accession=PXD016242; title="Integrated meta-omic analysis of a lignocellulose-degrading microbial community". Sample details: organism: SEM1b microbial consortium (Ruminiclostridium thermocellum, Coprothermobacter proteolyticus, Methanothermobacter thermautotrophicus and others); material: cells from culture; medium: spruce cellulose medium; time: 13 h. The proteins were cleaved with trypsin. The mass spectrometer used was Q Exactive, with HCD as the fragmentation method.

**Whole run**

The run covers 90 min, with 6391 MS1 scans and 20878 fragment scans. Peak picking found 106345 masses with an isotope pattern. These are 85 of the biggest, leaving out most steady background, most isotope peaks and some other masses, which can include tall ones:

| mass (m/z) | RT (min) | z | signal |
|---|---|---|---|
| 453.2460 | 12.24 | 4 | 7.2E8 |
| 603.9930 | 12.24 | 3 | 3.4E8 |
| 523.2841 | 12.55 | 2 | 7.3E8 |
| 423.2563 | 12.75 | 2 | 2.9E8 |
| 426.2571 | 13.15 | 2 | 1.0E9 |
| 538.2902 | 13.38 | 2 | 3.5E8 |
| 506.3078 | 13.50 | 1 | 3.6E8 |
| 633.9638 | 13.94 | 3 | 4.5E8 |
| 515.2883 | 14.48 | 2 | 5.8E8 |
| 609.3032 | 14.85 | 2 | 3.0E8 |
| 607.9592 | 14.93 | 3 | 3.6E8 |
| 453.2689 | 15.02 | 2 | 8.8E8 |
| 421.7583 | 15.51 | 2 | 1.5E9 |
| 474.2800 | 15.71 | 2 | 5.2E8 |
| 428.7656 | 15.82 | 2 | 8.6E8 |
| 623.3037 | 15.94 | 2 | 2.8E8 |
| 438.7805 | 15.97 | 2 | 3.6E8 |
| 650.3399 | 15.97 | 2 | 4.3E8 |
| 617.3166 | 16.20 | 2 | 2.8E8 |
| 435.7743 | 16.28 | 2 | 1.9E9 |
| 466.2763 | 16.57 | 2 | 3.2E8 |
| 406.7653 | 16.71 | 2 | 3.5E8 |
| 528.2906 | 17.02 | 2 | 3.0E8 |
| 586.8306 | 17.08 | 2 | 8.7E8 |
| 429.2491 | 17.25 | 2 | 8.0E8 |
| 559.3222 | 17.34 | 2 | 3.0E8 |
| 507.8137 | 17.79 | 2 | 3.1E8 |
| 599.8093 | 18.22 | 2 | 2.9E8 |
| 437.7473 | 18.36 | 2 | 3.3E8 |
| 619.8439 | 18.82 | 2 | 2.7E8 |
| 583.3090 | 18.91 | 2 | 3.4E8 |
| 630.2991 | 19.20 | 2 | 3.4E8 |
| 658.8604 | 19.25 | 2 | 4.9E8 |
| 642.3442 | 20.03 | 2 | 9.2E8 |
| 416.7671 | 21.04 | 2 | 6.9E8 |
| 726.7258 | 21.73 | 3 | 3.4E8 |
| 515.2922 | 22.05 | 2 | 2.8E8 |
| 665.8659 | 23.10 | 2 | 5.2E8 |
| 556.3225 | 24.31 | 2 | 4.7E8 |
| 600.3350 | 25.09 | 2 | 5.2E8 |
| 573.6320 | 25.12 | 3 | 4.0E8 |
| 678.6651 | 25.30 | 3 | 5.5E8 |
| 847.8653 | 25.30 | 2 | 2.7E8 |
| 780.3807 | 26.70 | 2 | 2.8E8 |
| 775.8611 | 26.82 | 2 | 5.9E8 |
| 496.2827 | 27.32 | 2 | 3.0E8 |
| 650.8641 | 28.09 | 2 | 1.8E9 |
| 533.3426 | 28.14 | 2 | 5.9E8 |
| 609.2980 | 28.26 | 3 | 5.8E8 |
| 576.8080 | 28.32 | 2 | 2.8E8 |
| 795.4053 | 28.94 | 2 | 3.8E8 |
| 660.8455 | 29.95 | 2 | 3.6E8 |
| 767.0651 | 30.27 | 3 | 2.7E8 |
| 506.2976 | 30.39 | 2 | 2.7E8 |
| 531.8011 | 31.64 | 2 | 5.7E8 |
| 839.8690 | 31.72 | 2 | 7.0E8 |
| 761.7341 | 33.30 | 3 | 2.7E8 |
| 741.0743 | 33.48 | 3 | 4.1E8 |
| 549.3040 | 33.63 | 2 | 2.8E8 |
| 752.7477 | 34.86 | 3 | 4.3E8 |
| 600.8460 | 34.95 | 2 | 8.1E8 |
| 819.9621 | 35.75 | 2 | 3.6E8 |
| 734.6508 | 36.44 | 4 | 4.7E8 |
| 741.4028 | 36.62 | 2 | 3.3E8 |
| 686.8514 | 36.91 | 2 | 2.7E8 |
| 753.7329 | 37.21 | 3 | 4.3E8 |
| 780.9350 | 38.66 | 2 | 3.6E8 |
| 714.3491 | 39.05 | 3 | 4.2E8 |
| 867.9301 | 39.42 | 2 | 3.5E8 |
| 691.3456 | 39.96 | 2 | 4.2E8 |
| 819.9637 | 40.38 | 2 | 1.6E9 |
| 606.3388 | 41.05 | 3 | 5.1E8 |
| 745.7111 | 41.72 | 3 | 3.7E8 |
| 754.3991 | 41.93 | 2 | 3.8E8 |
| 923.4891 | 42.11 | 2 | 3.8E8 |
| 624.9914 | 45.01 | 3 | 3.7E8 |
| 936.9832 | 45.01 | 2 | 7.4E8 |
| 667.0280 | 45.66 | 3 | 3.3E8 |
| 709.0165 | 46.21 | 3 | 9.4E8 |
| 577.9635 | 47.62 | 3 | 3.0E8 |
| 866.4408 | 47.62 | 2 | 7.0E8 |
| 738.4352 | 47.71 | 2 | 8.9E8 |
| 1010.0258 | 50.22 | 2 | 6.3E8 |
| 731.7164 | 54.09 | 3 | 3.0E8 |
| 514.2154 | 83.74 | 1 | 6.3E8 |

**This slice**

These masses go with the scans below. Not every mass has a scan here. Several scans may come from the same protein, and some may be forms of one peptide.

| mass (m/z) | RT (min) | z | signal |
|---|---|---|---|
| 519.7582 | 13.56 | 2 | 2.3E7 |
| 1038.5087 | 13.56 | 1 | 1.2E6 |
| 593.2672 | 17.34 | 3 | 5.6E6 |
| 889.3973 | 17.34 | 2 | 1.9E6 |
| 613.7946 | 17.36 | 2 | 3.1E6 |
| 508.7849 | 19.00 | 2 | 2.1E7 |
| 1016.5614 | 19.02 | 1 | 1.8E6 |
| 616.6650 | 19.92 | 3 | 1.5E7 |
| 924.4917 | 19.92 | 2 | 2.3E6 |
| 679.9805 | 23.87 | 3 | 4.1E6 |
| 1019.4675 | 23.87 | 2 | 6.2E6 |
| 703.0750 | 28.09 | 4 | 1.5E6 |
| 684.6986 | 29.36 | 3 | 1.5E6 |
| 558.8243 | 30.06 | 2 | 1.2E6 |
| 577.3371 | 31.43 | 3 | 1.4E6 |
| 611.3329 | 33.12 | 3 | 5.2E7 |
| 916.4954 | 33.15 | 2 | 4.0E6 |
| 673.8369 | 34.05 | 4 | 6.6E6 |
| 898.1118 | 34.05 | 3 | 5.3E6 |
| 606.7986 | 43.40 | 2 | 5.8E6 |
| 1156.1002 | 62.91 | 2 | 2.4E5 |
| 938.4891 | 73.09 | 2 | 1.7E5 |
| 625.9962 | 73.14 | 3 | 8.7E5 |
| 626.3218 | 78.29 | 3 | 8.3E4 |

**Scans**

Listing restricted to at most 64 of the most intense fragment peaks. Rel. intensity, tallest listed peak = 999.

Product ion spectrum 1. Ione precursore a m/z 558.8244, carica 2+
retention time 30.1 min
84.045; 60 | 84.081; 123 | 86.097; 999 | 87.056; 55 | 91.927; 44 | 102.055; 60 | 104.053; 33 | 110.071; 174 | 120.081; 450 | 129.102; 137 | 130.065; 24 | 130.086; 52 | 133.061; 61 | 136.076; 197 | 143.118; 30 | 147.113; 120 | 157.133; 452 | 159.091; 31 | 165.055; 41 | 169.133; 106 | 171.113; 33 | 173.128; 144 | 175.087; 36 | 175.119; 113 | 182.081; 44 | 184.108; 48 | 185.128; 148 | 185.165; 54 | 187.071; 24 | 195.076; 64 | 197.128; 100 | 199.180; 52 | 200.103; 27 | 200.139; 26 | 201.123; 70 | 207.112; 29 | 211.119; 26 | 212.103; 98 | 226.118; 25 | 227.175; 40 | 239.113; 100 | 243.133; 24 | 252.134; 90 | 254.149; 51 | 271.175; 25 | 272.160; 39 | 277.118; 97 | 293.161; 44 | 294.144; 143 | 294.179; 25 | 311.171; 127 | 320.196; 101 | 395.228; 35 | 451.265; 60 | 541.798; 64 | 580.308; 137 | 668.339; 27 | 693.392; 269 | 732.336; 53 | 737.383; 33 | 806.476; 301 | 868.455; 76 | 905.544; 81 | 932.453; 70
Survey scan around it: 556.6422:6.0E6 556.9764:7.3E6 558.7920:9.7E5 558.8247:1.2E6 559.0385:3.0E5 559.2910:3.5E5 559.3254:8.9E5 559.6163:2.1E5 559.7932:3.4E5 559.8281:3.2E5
Annotation: 84.045 = immonium E-H2O; 86.097 = immonium L/I; 87.056 = a1; 102.055 = immonium E; 136.076 = immonium Y; 169.133 = PV-CO internal; 175.119 = y1; 184.108 = a2; 195.076 = b2-NH3; 197.128 = PV internal; 199.180 = IL-CO internal; 212.103 = b2; 227.175 = IL internal; 243.133 = LE internal; 271.175 = y2-NH3; 293.161 = b3-H2O; 294.144 = b3-NH3; 311.171 = b3; 395.228 = y6-NH3^2; 451.265 = y3; 580.308 = y4; 693.392 = y5; 806.476 = y6; 905.544 = y7
Peptide call: NPVILEYIR 0.99

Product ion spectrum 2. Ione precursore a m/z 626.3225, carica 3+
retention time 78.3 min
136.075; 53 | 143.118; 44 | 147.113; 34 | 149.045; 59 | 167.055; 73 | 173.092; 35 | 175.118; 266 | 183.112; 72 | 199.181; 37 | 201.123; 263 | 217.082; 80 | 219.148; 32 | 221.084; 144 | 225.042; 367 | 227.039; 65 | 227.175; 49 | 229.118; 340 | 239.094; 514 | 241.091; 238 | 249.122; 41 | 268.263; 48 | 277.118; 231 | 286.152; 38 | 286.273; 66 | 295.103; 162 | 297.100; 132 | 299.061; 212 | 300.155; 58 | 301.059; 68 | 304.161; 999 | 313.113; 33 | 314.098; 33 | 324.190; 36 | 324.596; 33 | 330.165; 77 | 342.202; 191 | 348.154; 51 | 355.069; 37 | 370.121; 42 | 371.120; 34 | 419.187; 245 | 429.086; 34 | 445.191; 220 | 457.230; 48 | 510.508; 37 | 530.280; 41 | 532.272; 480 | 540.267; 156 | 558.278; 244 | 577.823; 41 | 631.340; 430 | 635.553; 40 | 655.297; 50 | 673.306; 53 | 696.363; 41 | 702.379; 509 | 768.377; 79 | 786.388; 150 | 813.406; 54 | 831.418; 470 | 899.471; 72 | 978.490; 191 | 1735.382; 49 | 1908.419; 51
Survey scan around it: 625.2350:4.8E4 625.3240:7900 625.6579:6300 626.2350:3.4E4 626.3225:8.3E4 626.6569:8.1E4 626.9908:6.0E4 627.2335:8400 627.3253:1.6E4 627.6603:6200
Annotation: 175.118 = y1; 199.181 = II-CO internal; 201.123 = a2; 217.082 = N(deam)T internal; 227.175 = II internal; 229.118 = b2; 249.122 = FE-CO internal; 277.118 = FE internal; 286.152 = y2-H2O; 300.155 = EAV internal; 304.161 = y2; 330.165 = b3; 342.202 = DII internal; 348.154 = FEA internal; 419.187 = y3; 445.191 = b4; 457.230 = DIID internal; 530.280 = a5; 532.272 = y4; 540.267 = b5-H2O; 558.278 = b5; 631.340 = y5; 702.379 = y6; 768.377 = b7-H2O; 786.388 = b7; 813.406 = y7-H2O; 831.418 = y7; 899.471 = b8; 978.490 = y8
Peptide call: LN(deam)TDIIDIFEAVIDER 0.98

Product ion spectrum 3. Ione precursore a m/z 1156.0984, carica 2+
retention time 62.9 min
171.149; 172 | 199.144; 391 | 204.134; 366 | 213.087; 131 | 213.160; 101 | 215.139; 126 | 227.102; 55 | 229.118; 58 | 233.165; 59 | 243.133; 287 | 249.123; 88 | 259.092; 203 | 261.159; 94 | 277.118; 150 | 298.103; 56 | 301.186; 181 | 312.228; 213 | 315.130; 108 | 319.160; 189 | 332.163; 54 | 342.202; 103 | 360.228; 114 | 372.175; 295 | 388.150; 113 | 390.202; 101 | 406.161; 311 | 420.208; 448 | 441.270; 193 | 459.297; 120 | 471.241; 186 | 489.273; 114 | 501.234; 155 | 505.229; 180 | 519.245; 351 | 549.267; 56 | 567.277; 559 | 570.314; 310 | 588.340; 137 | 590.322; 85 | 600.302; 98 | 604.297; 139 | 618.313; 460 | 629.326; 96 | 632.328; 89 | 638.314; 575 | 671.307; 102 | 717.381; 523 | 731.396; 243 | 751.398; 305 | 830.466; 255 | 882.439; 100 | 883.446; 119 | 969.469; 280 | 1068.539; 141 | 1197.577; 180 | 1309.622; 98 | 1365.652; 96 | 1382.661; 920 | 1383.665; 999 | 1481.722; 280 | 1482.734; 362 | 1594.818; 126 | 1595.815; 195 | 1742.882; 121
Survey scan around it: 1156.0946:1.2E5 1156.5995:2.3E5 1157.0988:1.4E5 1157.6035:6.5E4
Annotation: 171.149 = a2; 199.144 = b2; 204.134 = y2; 213.160 = VI internal; 215.139 = IE-CO internal; 229.118 = EV internal; 233.165 = FL-CO internal; 243.133 = IE internal; 249.123 = FT internal; 259.092 = EE internal; 261.159 = FL internal; 277.118 = EF internal; 312.228 = b3; 315.130 = GQE internal; 319.160 = y3; 332.163 = SML internal; 342.202 = VIE internal; 360.228 = FLV internal; 372.175 = IEE internal; 388.150 = EEF-H2O internal; 390.202 = EFL internal; 406.161 = EEF internal; 420.208 = y4; 441.270 = b4; 471.241 = VIEE internal; 489.273 = EFLV internal; 519.245 = IEEF internal; 549.267 = y5-H2O; 567.277 = y5; 570.314 = b5; 638.314 = y6; 717.381 = b6; 751.398 = y7; 830.466 = b7; 882.439 = y8; 969.469 = y9; 1068.539 = y10; 1197.577 = y11; 1382.661 = y13; 1383.665 = y13 iso1; 1481.722 = y14; 1482.734 = y14 iso1; 1594.818 = y15; 1595.815 = y15 iso1
Peptide call: VVIEEFLVGQEVSMLAFTDGK 0.99

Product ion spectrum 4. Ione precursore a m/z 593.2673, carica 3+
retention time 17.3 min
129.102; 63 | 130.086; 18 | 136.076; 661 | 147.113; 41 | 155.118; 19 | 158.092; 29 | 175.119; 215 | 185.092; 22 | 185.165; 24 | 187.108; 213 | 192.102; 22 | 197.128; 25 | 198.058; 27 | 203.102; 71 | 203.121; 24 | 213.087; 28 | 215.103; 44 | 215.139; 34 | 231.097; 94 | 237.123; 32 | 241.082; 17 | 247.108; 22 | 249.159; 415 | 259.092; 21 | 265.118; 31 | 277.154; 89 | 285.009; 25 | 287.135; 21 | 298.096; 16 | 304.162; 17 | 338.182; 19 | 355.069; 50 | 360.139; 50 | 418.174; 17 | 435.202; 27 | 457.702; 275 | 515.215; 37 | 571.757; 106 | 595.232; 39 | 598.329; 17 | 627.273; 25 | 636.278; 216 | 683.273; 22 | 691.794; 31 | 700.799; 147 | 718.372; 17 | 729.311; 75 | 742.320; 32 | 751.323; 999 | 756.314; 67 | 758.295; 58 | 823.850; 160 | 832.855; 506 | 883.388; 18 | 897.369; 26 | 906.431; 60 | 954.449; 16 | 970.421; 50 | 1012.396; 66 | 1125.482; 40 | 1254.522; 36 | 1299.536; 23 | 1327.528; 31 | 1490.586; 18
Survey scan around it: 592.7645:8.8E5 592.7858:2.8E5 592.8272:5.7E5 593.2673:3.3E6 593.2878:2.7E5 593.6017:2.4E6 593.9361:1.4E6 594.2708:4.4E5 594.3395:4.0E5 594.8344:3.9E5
Annotation: 136.076 = immonium Y; 158.092 = y1-NH3; 175.119 = y1; 203.102 = TE-CO internal; 213.087 = TE-H2O internal; 231.097 = TE internal; 237.123 = YT-CO internal; 241.082 = EE-H2O internal; 247.108 = YT-H2O internal; 249.159 = a2; 259.092 = EE internal; 265.118 = YT internal; 277.154 = b2; 287.135 = y2-NH3; 304.162 = y2; 360.139 = TEE internal; 418.174 = y3-NH3; 435.202 = y3; 457.702 = y6^2; 515.215 = y7^2; 571.757 = y8^2; 595.232 = y4; 627.273 = y9-H2O^2; 691.794 = y10-H2O^2; 700.799 = y10^2; 729.311 = b11-NH3^2; 742.320 = y11-H2O^2; 751.323 = y11^2; 758.295 = y5; 823.850 = y12-H2O^2; 832.855 = y12^2; 897.369 = y6-NH3; 1012.396 = y7-NH3; 1125.482 = y8-NH3; 1254.522 = y9-NH3
Peptide call: IYTEEIDRYC(cam)MER 0.99

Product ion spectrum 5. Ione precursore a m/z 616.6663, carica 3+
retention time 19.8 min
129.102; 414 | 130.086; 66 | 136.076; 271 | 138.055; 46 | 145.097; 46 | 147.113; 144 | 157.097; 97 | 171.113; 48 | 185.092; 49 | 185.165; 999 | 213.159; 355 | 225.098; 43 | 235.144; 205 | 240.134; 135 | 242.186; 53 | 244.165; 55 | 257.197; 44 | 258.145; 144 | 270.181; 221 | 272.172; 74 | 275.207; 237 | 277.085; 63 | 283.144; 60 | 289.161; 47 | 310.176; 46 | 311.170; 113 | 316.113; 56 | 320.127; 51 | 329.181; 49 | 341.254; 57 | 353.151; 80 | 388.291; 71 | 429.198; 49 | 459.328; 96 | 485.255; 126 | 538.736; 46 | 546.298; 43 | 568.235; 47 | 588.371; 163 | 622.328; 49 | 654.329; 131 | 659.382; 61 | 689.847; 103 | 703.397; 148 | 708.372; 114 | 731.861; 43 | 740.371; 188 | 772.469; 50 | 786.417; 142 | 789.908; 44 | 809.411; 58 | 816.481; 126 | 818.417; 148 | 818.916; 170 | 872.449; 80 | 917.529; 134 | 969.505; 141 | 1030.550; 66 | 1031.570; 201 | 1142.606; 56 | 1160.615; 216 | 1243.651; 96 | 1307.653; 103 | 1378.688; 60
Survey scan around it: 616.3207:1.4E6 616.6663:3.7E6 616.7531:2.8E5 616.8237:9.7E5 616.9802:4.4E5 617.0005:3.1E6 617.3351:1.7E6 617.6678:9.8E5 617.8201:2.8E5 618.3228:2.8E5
Annotation: 129.102 = y1-H2O; 130.086 = y1-NH3; 147.113 = y1; 157.097 = GV internal; 171.113 = LG internal; 185.165 = a2; 213.159 = b2; 240.134 = GVT-H2O internal; 242.186 = a3; 257.197 = y2-H2O; 258.145 = GVT internal; 270.181 = b3; 275.207 = y2; 277.085 = M(ox)E internal; 311.170 = NTL-H2O internal; 316.113 = DEA internal; 320.127 = TAM(ox) internal; 329.181 = NTL internal; 388.291 = y3; 429.198 = LDEA internal; 459.328 = y4; 588.371 = y5; 622.328 = y11-CH4SO^2; 654.329 = y11^2; 689.847 = y12^2; 703.397 = y6; 708.372 = y13-CH4SO^2; 731.861 = y13-NH3^2; 740.371 = y13^2; 786.417 = y15-CH4SO^2; 789.908 = y14^2; 809.411 = y15-H2O^2; 816.481 = y7; 818.417 = y15^2; 818.916 = y15^2 iso1; 917.529 = y8; 1031.570 = y9; 1142.606 = y10-H2O; 1160.615 = y10; 1243.651 = y11-CH4SO; 1307.653 = y11; 1378.688 = y12
Peptide call: VLGVTAM(ox)ENTLDEAIKK 0.99

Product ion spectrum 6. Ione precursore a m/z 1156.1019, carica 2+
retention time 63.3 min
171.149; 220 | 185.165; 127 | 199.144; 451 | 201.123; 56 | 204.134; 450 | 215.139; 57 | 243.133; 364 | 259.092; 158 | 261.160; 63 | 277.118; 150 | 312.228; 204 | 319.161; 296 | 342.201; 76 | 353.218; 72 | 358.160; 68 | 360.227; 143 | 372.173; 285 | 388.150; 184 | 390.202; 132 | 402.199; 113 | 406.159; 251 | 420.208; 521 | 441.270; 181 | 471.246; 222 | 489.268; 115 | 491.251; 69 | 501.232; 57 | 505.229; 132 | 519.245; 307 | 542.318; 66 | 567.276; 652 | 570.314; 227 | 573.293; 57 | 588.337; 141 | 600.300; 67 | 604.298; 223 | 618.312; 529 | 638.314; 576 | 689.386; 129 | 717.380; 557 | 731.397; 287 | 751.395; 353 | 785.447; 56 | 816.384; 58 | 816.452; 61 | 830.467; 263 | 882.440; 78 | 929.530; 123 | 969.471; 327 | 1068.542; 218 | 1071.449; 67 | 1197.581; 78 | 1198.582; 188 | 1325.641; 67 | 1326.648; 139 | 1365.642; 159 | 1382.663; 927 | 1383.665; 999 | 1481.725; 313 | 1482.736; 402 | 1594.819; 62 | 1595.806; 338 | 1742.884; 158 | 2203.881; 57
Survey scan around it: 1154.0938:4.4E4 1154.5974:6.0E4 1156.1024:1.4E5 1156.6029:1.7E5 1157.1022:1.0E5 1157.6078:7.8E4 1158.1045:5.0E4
Same precursor as scan 3 and at about the same time. Shared peaks include scan 3's y7, y8, y9, y10, y11, y13, y14 and y15.
Annotation: 171.149 = a2; 199.144 = b2; 204.134 = y2; 215.139 = IE-CO internal; 243.133 = IE internal; 259.092 = EE internal; 261.160 = FL internal; 277.118 = EF internal; 312.228 = b3; 319.161 = y3; 342.201 = VIE internal; 360.227 = FLV internal; 372.173 = IEE internal; 388.150 = EEF-H2O internal; 390.202 = EFL internal; 402.199 = y4-H2O; 406.159 = EEF internal; 420.208 = y4; 441.270 = b4; 471.246 = VIEE internal; 489.268 = EFLV internal; 519.245 = IEEF internal; 542.318 = a5; 567.276 = y5; 570.314 = b5; 638.314 = y6; 689.386 = a6; 717.380 = b6; 751.395 = y7; 830.467 = b7; 882.440 = y8; 929.530 = b8; 969.471 = y9; 1068.542 = y10; 1197.581 = y11; 1325.641 = y12; 1365.642 = y13-NH3; 1382.663 = y13; 1383.665 = y13 iso1; 1481.725 = y14; 1482.736 = y14 iso1; 1594.819 = y15
Peptide call: VVIEEFLVGQEVSMLAFTDGK 0.99

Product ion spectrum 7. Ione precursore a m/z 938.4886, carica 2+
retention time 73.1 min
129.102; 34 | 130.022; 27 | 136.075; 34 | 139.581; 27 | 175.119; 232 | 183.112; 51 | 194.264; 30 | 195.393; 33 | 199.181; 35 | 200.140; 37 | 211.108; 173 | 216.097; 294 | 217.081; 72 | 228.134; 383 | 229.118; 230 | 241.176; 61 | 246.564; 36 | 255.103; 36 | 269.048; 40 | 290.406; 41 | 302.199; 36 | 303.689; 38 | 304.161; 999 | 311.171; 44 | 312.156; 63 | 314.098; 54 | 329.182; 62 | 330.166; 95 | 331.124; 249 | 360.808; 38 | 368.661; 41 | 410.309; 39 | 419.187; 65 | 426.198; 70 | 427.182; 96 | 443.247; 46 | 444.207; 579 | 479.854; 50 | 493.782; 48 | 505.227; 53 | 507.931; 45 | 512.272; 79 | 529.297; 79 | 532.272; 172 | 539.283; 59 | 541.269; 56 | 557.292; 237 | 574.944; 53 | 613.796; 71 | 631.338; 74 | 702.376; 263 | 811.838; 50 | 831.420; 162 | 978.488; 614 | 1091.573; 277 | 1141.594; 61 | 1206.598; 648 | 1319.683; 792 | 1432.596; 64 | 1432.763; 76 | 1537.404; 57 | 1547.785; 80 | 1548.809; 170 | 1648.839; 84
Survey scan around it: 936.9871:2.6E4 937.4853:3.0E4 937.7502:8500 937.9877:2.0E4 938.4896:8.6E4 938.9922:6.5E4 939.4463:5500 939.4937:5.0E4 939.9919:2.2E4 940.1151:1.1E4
Against scan 2, this peptide measures about 0.98 Da lighter. Recurring here: scan 2's y1, y2, y3, y4, y5, y6, y7 and y8. Shifted by that mass: that scan's b2 to 228.134, b3 to 329.182, b4 to 444.207, b5 to 557.292.
Annotation: 175.119 = y1; 200.140 = a2; 211.108 = b2-NH3; 216.097 = NT internal; 217.081 = TD internal; 228.134 = b2; 229.118 = DI internal; 304.161 = y2; 311.171 = b3-H2O; 312.156 = b3-NH3; 329.182 = b3; 330.166 = TDI internal; 331.124 = NTD internal; 419.187 = y3; 426.198 = b4-H2O; 427.182 = b4-NH3; 443.247 = TDII internal; 444.207 = b4; 505.227 = DIFE internal; 529.297 = a5; 532.272 = y4; 539.283 = b5-H2O; 557.292 = b5; 631.338 = y5; 702.376 = y6; 831.420 = y7; 978.488 = y8; 1091.573 = y9; 1206.598 = y10; 1319.683 = y11; 1432.763 = y12; 1547.785 = y13; 1648.839 = y14
Peptide call: LNTDIIDIFEAVIDER 0.99

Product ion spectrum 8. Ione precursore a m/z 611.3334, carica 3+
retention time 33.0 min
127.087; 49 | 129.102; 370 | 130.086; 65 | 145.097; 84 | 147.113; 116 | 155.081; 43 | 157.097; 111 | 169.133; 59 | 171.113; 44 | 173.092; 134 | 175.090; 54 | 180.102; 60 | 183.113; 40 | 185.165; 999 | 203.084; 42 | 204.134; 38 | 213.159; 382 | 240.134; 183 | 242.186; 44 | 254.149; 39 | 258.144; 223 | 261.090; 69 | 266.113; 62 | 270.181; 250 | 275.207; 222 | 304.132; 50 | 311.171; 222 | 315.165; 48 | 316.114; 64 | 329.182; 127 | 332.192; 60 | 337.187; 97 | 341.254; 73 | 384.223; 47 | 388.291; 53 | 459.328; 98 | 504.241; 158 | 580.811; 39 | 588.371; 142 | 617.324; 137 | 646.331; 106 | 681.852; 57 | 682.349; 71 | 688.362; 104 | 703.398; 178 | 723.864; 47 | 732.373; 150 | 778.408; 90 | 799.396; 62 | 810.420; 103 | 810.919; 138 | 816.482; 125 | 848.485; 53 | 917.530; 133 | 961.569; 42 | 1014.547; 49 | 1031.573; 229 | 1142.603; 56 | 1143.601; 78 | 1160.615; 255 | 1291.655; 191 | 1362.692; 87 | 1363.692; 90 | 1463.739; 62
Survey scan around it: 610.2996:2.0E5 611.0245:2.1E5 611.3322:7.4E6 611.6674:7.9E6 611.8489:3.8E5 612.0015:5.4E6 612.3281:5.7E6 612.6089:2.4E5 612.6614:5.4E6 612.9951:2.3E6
Compared with scan 5, this peptide measures about 16.00 Da lighter. Recurring here: scan 5's y3, y4, y5, y6, y7, y8, y9 and y10. Shifted by that mass, divided by the ion's charge: that scan's y11 to 1291.655, y11^2 to 646.331, y12 to 1362.692, y12^2 to 681.852, y13^2 to 732.373.
Annotation: 129.102 = y1-H2O; 130.086 = y1-NH3; 145.097 = TA-CO internal; 147.113 = y1; 155.081 = TA-H2O internal; 157.097 = GV internal; 171.113 = LG internal; 173.092 = TA internal; 175.090 = AM-CO internal; 185.165 = a2; 203.084 = AM internal; 213.159 = b2; 240.134 = GVT-H2O internal; 242.186 = a3; 258.144 = GVT internal; 261.090 = ME internal; 270.181 = b3; 275.207 = y2; 304.132 = TAM internal; 311.171 = NTL-H2O internal; 316.114 = DEA internal; 329.182 = NTL internal; 388.291 = y3; 459.328 = y4; 580.811 = y10^2; 588.371 = y5; 646.331 = y11^2; 681.852 = y12^2; 682.349 = y12^2 iso1; 703.398 = y6; 723.864 = y13-NH3^2; 732.373 = y13^2; 810.420 = y15^2; 810.919 = y15^2 iso1; 816.482 = y7; 917.530 = y8; 1014.547 = y9-NH3; 1031.573 = y9; 1142.603 = y10-H2O; 1143.601 = y10-H2O iso1; 1160.615 = y10; 1291.655 = y11; 1362.692 = y12; 1363.692 = y12 iso1; 1463.739 = y13
Peptide call: VLGVTAMENTLDEAIKK 0.99
Apparently also in the isolation window: EGPVGPGLALQQALGDQGK (3+, m/z 612.33): 204.134 = y2; 332.192 = y3; 504.241 = y5; 617.324 = y6; 688.362 = y7; 778.408 = b9

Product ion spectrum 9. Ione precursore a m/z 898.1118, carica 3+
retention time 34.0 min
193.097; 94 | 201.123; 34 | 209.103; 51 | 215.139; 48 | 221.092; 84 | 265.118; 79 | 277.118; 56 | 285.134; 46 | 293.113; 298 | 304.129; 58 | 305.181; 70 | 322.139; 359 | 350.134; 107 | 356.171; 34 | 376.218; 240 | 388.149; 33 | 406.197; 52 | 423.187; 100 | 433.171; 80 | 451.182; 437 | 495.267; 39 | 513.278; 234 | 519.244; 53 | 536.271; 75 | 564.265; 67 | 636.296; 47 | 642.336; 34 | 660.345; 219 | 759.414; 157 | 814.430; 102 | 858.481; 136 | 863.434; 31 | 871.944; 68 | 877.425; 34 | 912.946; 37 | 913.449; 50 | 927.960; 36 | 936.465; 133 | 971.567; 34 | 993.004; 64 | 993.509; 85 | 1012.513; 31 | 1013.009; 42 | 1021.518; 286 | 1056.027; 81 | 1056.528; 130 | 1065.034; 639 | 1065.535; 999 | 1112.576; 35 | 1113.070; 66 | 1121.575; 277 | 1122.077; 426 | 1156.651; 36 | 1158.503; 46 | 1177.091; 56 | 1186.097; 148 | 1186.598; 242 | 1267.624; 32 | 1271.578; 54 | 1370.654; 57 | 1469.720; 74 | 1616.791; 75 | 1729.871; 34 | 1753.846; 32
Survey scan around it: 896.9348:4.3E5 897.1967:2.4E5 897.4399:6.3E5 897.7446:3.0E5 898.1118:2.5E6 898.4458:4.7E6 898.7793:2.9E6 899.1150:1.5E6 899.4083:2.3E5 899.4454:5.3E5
Annotation: 193.097 = GY-CO internal; 201.123 = IS internal; 209.103 = HA internal; 221.092 = GY internal; 265.118 = YE-CO internal; 285.134 = FH internal; 293.113 = YE internal; 304.129 = b3-H2O; 305.181 = y3; 322.139 = b3; 350.134 = GYE internal; 356.171 = FHA internal; 376.218 = y4; 406.197 = YEI internal; 423.187 = a4; 433.171 = b4-H2O; 451.182 = b4; 495.267 = y5-H2O; 513.278 = y5; 536.271 = a5; 564.265 = b5; 642.336 = y6-H2O; 660.345 = y6; 759.414 = y7; 814.430 = y15^2; 858.481 = y8; 863.434 = y16-NH3^2; 871.944 = y16^2; 927.960 = y17-NH3^2; 936.465 = y17^2; 971.567 = y9; 993.004 = y18^2; 993.509 = y18^2 iso1; 1012.513 = y19-H2O^2; 1013.009 = y19-NH3^2; 1021.518 = y19^2; 1056.027 = y20-H2O^2; 1056.528 = y20-NH3^2; 1065.034 = y20^2; 1065.535 = y20^2 iso1; 1112.576 = y21-H2O^2; 1113.070 = y21-NH3^2; 1121.575 = y21^2; 1122.077 = y21^2 iso1; 1156.651 = y11; 1177.091 = y22-H2O^2; 1186.097 = y22^2; 1186.598 = y22^2 iso1; 1267.624 = y23^2
Peptide call: TGYEISGIEDAERDANIVVFHAGTK 0.99

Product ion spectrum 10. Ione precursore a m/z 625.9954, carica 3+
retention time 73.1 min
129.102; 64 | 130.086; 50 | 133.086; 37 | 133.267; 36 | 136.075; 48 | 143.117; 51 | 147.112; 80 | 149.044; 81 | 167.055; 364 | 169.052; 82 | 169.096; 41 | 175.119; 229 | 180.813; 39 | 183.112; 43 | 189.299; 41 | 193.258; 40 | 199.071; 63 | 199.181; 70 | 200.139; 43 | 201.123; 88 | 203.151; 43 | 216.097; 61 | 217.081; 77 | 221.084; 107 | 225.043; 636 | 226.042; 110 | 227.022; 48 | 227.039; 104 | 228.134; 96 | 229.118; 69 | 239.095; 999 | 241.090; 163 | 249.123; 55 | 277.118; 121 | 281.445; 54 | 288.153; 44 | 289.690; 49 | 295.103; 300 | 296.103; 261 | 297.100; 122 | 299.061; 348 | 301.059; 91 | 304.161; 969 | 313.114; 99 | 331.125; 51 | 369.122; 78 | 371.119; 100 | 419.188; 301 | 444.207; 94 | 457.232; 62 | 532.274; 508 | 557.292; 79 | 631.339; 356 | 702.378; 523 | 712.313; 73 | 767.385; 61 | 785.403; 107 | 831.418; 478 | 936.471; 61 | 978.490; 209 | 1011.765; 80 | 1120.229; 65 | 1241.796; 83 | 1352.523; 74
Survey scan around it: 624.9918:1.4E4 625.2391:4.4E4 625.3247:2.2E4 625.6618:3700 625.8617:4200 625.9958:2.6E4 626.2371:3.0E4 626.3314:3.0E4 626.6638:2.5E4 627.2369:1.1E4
Same neutral mass as scan 7, in a different charge state and at about the same time. The peaks in common include that scan's y1, y2, y3, y4, y5, y6, y7 and y8.
Annotation: 175.119 = y1; 199.071 = TD-H2O internal; 200.139 = a2; 201.123 = DI-CO internal; 216.097 = NT internal; 217.081 = TD internal; 228.134 = b2; 229.118 = DI internal; 249.123 = FE-CO internal; 277.118 = FE internal; 304.161 = y2; 313.114 = NTD-H2O internal; 331.125 = NTD internal; 419.188 = y3; 444.207 = b4; 457.232 = DIID internal; 532.274 = y4; 557.292 = b5; 631.339 = y5; 702.378 = y6; 785.403 = b7; 831.418 = y7; 978.490 = y8
Peptide call: LNTDIIDIFEAVIDER 0.99

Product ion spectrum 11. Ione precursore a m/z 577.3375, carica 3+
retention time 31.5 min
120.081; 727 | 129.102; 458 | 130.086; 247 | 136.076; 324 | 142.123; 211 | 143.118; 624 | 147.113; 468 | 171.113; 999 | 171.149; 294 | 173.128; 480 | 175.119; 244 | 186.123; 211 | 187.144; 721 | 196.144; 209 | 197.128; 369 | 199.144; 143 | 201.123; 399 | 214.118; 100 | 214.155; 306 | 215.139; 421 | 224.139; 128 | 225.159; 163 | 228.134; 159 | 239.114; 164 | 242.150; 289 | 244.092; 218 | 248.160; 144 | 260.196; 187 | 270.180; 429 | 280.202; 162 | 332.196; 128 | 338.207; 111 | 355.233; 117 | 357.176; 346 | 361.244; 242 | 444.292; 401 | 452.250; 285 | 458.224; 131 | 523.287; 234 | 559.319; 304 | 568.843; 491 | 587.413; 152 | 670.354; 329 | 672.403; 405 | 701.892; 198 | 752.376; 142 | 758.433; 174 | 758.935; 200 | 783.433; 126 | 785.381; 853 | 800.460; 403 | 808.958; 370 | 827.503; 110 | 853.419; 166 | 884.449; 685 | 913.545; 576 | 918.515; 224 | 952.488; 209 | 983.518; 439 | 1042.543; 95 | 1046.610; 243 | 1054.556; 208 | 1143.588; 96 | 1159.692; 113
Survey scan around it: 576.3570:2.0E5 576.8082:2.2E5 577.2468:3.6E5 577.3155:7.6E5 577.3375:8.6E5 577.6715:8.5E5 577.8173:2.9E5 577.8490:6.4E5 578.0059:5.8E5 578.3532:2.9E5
Annotation: 129.102 = y1-H2O; 130.086 = y1-NH3; 147.113 = y1; 187.144 = a2; 197.128 = b2-H2O; 215.139 = b2; 260.196 = y2; 357.176 = LNE internal; 361.244 = y3; 458.224 = TLNE internal; 587.413 = y5; 701.892 = y12^2; 758.433 = y13^2; 758.935 = y13^2 iso1; 808.958 = y14^2; 918.515 = y8; 1046.610 = y9; 1143.588 = b10; 1159.692 = y10
Peptide call: ITLNEIKDTDLITIK 0.99

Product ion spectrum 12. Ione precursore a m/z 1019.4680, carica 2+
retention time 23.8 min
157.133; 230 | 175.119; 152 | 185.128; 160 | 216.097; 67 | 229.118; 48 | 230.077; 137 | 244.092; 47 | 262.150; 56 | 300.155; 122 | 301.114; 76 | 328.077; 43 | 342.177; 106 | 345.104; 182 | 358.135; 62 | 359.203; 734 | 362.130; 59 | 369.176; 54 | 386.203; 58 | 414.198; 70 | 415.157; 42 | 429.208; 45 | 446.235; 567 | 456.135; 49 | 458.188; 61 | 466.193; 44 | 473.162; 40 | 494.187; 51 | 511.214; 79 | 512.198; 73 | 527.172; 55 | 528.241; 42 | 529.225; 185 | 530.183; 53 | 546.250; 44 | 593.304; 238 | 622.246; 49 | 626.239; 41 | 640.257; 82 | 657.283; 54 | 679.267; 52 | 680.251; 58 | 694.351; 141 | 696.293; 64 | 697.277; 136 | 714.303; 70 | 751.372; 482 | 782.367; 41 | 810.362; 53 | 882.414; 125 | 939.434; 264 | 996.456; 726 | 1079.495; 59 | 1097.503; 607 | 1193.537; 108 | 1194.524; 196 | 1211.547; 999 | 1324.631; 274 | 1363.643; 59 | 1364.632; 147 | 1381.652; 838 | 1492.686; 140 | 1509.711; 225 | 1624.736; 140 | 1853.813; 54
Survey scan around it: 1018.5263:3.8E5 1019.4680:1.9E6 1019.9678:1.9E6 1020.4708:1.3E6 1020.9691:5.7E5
Annotation: 157.133 = a2; 175.119 = y1; 185.128 = b2; 216.097 = NT internal; 229.118 = LD internal; 230.077 = DN internal; 244.092 = DQ internal; 262.150 = y2; 300.155 = b3; 301.114 = DQG internal; 342.177 = y3-NH3; 345.104 = DND internal; 358.135 = NDQ internal; 359.203 = y3; 386.203 = a4; 414.198 = b4; 415.157 = NDQG internal; 429.208 = y4-NH3; 446.235 = y4; 458.188 = LDND internal; 473.162 = DNDQ internal; 511.214 = b5-H2O; 512.198 = b5-NH3; 529.225 = b5; 593.304 = y5; 640.257 = b6-NH3; 657.283 = b6; 694.351 = y6; 696.293 = b7-H2O; 697.277 = b7-NH3; 714.303 = b7; 751.372 = y7; 810.362 = b8-NH3; 882.414 = y8; 939.434 = y9; 996.456 = y10; 1079.495 = y11-H2O; 1097.503 = y11; 1193.537 = y12-H2O; 1194.524 = y12-NH3; 1211.547 = y12; 1324.631 = y13; 1363.643 = y14-H2O; 1364.632 = y14-NH3; 1381.652 = y14; 1492.686 = y15-NH3; 1509.711 = y15; 1624.736 = y16; 1853.813 = y18
Peptide call: ALDNDQGLNTGGMGTFSPSR 0.99

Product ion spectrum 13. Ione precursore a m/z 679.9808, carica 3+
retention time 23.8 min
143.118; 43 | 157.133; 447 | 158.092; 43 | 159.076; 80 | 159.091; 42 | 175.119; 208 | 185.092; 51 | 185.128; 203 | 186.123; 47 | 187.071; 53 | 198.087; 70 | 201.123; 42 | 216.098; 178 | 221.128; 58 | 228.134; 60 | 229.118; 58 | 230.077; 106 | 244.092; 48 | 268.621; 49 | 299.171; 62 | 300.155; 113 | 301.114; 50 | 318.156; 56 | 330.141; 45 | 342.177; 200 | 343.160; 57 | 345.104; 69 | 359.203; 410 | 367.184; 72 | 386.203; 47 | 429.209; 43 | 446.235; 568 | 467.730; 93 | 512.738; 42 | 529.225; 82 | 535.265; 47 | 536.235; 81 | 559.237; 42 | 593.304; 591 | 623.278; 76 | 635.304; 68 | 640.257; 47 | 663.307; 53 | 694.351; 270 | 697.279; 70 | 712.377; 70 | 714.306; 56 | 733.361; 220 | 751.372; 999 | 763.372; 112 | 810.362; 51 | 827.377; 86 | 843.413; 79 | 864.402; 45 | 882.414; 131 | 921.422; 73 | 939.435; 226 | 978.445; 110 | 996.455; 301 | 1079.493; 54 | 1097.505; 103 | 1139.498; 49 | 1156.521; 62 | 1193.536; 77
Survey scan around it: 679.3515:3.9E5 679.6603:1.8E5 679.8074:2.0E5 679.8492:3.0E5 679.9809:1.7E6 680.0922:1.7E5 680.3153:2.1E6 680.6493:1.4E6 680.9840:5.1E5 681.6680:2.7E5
Same neutral mass as scan 12, at another charge and at about the same time. Recurring here: scan 12's y4, y5, y6, y7, y8, y9, y10 and y11.
Annotation: 157.133 = a2; 158.092 = y1-NH3; 159.076 = TG internal; 175.119 = y1; 185.092 = SP internal; 185.128 = b2; 198.087 = NT-H2O internal; 201.123 = LD-CO internal; 216.098 = NT internal; 228.134 = LN internal; 229.118 = LD internal; 230.077 = DN internal; 244.092 = DQ internal; 299.171 = QGL internal; 300.155 = b3; 301.114 = DQG internal; 330.141 = NTGG internal; 342.177 = y3-NH3; 343.160 = LDN internal; 345.104 = DND internal; 359.203 = y3; 367.184 = y7-H2O^2; 386.203 = GLNT internal; 429.209 = y4-NH3; 446.235 = y4; 529.225 = b5; 593.304 = y5; 640.257 = b6-NH3; 694.351 = y6; 697.279 = b7-NH3; 714.306 = b7; 733.361 = y7-H2O; 751.372 = y7; 810.362 = b8-NH3; 864.402 = y8-H2O; 882.414 = y8; 921.422 = y9-H2O; 939.435 = y9; 978.445 = y10-H2O; 996.455 = y10; 1079.493 = y11-H2O; 1097.505 = y11; 1139.498 = b12-NH3; 1156.521 = b12; 1193.536 = y12-H2O
Peptide call: ALDNDQGLNTGGMGTFSPSR 0.99

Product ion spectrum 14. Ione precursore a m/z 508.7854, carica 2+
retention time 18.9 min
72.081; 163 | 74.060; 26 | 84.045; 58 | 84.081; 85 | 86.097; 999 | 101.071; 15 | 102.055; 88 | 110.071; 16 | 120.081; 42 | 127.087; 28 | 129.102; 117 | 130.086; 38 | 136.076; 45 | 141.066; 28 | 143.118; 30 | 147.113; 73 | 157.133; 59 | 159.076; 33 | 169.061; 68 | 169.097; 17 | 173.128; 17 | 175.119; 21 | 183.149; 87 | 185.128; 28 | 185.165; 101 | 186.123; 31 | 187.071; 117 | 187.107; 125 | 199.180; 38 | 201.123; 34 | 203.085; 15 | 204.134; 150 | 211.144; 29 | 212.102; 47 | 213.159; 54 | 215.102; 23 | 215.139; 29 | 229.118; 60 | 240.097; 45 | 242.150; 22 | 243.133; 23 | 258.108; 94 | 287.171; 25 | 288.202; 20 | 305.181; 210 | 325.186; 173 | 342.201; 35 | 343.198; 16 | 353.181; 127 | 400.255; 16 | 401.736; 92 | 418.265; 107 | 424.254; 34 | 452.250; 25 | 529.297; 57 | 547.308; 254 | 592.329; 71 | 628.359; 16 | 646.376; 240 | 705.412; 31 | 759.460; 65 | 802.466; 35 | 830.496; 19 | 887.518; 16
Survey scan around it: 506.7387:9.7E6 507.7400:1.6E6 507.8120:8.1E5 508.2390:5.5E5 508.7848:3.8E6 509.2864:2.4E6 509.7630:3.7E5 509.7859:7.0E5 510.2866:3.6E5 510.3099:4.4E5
Annotation: 72.081 = immonium V; 84.081 = immonium K-NH3; 86.097 = immonium L/I; 129.102 = y1-H2O; 130.086 = y1-NH3; 141.066 = AS-H2O internal; 147.113 = y1; 157.133 = IA-CO internal; 159.076 = AS internal; 173.128 = LS-CO internal; 183.149 = PL-CO internal; 185.128 = IA internal; 187.107 = a2; 201.123 = LS internal; 211.144 = PL internal; 215.102 = b2; 287.171 = y3-H2O; 305.181 = y3; 400.255 = y4-H2O; 401.736 = y8^2; 418.265 = y4; 592.329 = y6; 705.412 = y7; 802.466 = y8
Peptide call: DVPLSSIASK 0.99

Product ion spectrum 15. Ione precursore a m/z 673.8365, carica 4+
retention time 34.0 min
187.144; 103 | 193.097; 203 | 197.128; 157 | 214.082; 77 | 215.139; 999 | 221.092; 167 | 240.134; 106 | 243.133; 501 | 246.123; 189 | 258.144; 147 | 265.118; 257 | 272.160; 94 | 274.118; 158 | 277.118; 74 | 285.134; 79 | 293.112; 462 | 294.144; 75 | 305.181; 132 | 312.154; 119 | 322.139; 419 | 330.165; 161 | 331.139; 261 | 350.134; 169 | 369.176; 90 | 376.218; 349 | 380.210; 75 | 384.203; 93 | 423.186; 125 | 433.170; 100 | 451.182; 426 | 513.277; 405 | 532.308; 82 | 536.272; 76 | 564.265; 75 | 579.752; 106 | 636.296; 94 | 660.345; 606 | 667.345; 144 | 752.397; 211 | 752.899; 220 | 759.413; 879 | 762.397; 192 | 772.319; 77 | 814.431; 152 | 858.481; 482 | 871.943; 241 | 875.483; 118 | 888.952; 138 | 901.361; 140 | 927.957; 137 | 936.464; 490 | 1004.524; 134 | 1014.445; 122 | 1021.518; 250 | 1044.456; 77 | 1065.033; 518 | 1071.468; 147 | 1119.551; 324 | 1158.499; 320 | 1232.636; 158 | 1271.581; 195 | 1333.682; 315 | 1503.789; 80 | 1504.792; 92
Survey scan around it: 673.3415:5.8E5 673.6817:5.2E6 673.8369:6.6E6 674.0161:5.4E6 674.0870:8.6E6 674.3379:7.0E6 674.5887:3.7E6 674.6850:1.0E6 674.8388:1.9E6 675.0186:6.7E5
The same neutral mass as scan 9, at another charge and at about the same time. The peaks in common include scan 9's y6, y7, y8, y15^2, y16^2, y17^2, y19^2 and y20^2.
Annotation: 193.097 = GY-CO internal; 221.092 = GY internal; 240.134 = ISG-H2O internal; 258.144 = ISG internal; 265.118 = YE-CO internal; 285.134 = FH internal; 293.112 = YE internal; 294.144 = a3; 305.181 = y3; 322.139 = b3; 350.134 = GYE internal; 376.218 = y4; 380.210 = y7^2; 384.203 = VFH internal; 423.186 = a4; 433.170 = b4-H2O; 451.182 = b4; 513.277 = y5; 536.272 = a5; 564.265 = b5; 660.345 = y6; 759.413 = y7; 814.431 = y15^2; 858.481 = y8; 871.943 = y16^2; 927.957 = y17-NH3^2; 936.464 = y17^2; 1021.518 = y19^2; 1065.033 = y20^2
Peptide call: TGYEISGIEDAERDANIVVFHAGTK 0.99
Apparently also in the isolation window: LESWGITIDELTEEQKK (3+, m/z 673.68): 243.133 = b2; 330.165 = b3; 532.308 = y4; 762.397 = y6; 875.483 = y7; 1004.524 = y8; 1119.551 = y9; 1232.636 = y10; 1333.682 = y11; 1503.789 = y13

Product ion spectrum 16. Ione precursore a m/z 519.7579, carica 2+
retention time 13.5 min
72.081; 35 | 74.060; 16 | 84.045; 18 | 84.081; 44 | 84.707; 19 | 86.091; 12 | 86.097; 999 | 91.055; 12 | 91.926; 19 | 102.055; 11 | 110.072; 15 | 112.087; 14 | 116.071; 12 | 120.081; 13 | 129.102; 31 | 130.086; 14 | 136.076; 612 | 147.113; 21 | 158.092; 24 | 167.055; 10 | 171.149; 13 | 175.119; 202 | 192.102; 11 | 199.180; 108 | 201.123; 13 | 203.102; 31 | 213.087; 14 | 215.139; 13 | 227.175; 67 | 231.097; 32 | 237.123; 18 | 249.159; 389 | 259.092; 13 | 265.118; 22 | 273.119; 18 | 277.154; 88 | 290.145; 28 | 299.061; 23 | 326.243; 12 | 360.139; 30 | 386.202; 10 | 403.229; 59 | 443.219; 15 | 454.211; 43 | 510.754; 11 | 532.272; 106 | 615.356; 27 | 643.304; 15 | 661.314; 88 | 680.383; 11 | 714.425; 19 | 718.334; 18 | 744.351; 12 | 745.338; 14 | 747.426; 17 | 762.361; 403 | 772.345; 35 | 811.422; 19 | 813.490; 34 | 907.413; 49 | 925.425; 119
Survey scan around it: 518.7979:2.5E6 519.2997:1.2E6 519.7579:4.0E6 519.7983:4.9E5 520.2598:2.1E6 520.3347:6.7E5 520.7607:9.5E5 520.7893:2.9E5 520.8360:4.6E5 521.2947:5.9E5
Annotation: 74.060 = immonium T; 84.045 = immonium E-H2O; 86.097 = immonium L/I; 102.055 = immonium E; 112.087 = immonium R-NH3; 136.076 = immonium Y; 158.092 = y1-NH3; 175.119 = y1; 203.102 = TE-CO internal; 213.087 = TE-H2O internal; 231.097 = TE internal; 237.123 = YT-CO internal; 249.159 = a2; 259.092 = EE internal; 265.118 = YT internal; 273.119 = y2-NH3; 277.154 = b2; 290.145 = y2; 360.139 = TEE internal; 386.202 = y3-NH3; 403.229 = y3; 454.211 = y7-H2O^2; 510.754 = precursor-H2O^2; 532.272 = y4; 643.304 = y5-H2O; 661.314 = y5; 744.351 = y6-H2O; 745.338 = y6-NH3; 762.361 = y6; 907.413 = y7-H2O; 925.425 = y7
Peptide call: IYTEEIDR 0.99

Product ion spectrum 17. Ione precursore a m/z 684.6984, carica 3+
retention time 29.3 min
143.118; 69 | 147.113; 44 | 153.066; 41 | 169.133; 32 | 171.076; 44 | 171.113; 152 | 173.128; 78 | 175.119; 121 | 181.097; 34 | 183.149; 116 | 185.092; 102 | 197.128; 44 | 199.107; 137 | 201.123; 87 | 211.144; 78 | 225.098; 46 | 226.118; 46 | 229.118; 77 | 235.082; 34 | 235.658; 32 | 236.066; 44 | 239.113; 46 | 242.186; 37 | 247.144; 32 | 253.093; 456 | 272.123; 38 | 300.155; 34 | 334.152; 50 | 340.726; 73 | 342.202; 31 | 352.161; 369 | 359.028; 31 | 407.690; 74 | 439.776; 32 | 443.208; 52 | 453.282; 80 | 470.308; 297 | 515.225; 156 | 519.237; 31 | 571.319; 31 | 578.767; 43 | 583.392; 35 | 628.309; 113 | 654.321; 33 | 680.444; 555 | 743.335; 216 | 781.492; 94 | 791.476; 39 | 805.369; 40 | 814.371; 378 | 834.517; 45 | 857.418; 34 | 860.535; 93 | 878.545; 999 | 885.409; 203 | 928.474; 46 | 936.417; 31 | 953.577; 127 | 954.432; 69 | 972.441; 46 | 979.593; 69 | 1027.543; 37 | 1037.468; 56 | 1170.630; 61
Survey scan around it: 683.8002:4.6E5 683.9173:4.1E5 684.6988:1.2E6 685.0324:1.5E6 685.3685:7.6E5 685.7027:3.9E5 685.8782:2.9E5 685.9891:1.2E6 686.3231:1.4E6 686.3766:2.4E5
Annotation: 169.133 = PV-CO internal; 171.113 = TP-CO internal; 175.119 = y1; 181.097 = TP-H2O internal; 183.149 = PL-CO internal; 197.128 = PV internal; 199.107 = TP internal; 201.123 = LD-CO internal; 211.144 = PL internal; 225.098 = a2; 229.118 = LD internal; 235.082 = b2-H2O; 235.658 = y4^2; 253.093 = b2; 300.155 = LDA internal; 334.152 = b3-H2O; 340.726 = y6^2; 352.161 = b3; 407.690 = b7^2; 439.776 = y8^2; 443.208 = b8^2; 453.282 = y4-NH3; 470.308 = y4; 515.225 = b4; 578.767 = b11-H2O^2; 583.392 = y5; 628.309 = b5; 680.444 = y6; 743.335 = b6; 781.492 = y7; 814.371 = b7; 857.418 = a8; 860.535 = y8-H2O; 878.545 = y8; 885.409 = b8; 954.432 = b9-H2O; 972.441 = b9; 979.593 = y9
Peptide call: DHVYLDAASTTPTPLPVVR 0.99

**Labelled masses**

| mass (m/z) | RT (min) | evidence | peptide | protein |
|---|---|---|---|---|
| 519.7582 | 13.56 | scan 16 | IYTEEIDR | purD |
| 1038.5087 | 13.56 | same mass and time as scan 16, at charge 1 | IYTEEIDR | purD |
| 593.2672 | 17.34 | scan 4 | IYTEEIDRYC(cam)MER | purD |
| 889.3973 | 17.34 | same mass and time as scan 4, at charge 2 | IYTEEIDRYC(cam)MER | purD |
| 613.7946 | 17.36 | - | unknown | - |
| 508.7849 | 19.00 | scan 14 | DVPLSSIASK | Lipopolysaccharide biosynthesis protein (A3DHX0) |
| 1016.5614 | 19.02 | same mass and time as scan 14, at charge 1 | DVPLSSIASK | Lipopolysaccharide biosynthesis protein (A3DHX0) |
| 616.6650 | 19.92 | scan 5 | VLGVTAM(ox)ENTLDEAIKK | purD |
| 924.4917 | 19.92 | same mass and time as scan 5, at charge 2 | VLGVTAM(ox)ENTLDEAIKK | purD |
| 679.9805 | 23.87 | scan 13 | ALDNDQGLNTGGMGTFSPSR | purD |
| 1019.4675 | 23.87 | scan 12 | ALDNDQGLNTGGMGTFSPSR | purD |
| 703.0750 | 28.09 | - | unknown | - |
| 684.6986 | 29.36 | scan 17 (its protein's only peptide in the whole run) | DHVYLDAASTTPTPLPVVR | csd (rests on one peptide) |
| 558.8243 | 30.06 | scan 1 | NPVILEYIR | Lipopolysaccharide biosynthesis protein (A3DHX0) |
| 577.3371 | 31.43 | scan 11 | ITLNEIKDTDLITIK | Lipopolysaccharide biosynthesis protein (A3DHX0) |
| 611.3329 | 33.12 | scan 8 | VLGVTAMENTLDEAIKK | purD |
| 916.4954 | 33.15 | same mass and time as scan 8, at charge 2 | VLGVTAMENTLDEAIKK | purD |
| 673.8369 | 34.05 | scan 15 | TGYEISGIEDAERDANIVVFHAGTK | purD |
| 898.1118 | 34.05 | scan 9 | TGYEISGIEDAERDANIVVFHAGTK | purD |
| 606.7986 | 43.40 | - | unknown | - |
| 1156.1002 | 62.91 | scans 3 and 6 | VVIEEFLVGQEVSMLAFTDGK | purD |
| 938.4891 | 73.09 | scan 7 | LNTDIIDIFEAVIDER | purD |
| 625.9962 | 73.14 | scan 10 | LNTDIIDIFEAVIDER | purD |
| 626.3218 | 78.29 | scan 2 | LN(deam)TDIIDIFEAVIDER | purD |

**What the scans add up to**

- Scans 1, 11 and 14: 3 peptides of Lipopolysaccharide biosynthesis protein (Cthe_2347, A3DHX0, Acetivibrio thermocellus). These scans cover residues 97-105 and 112-136 of its 426 residues.
- Scans 2, 3, 4, 5, 6, 7, 8, 9, 10, 12, 13, 15 and 16: 7 peptides of Phosphoribosylamine--glycine ligase (purD, A3DEU8, Acetivibrio thermocellus). These scans cover residues 182-202, 216-248, 300-315, 344-368 and 381-397 of its 419 residues.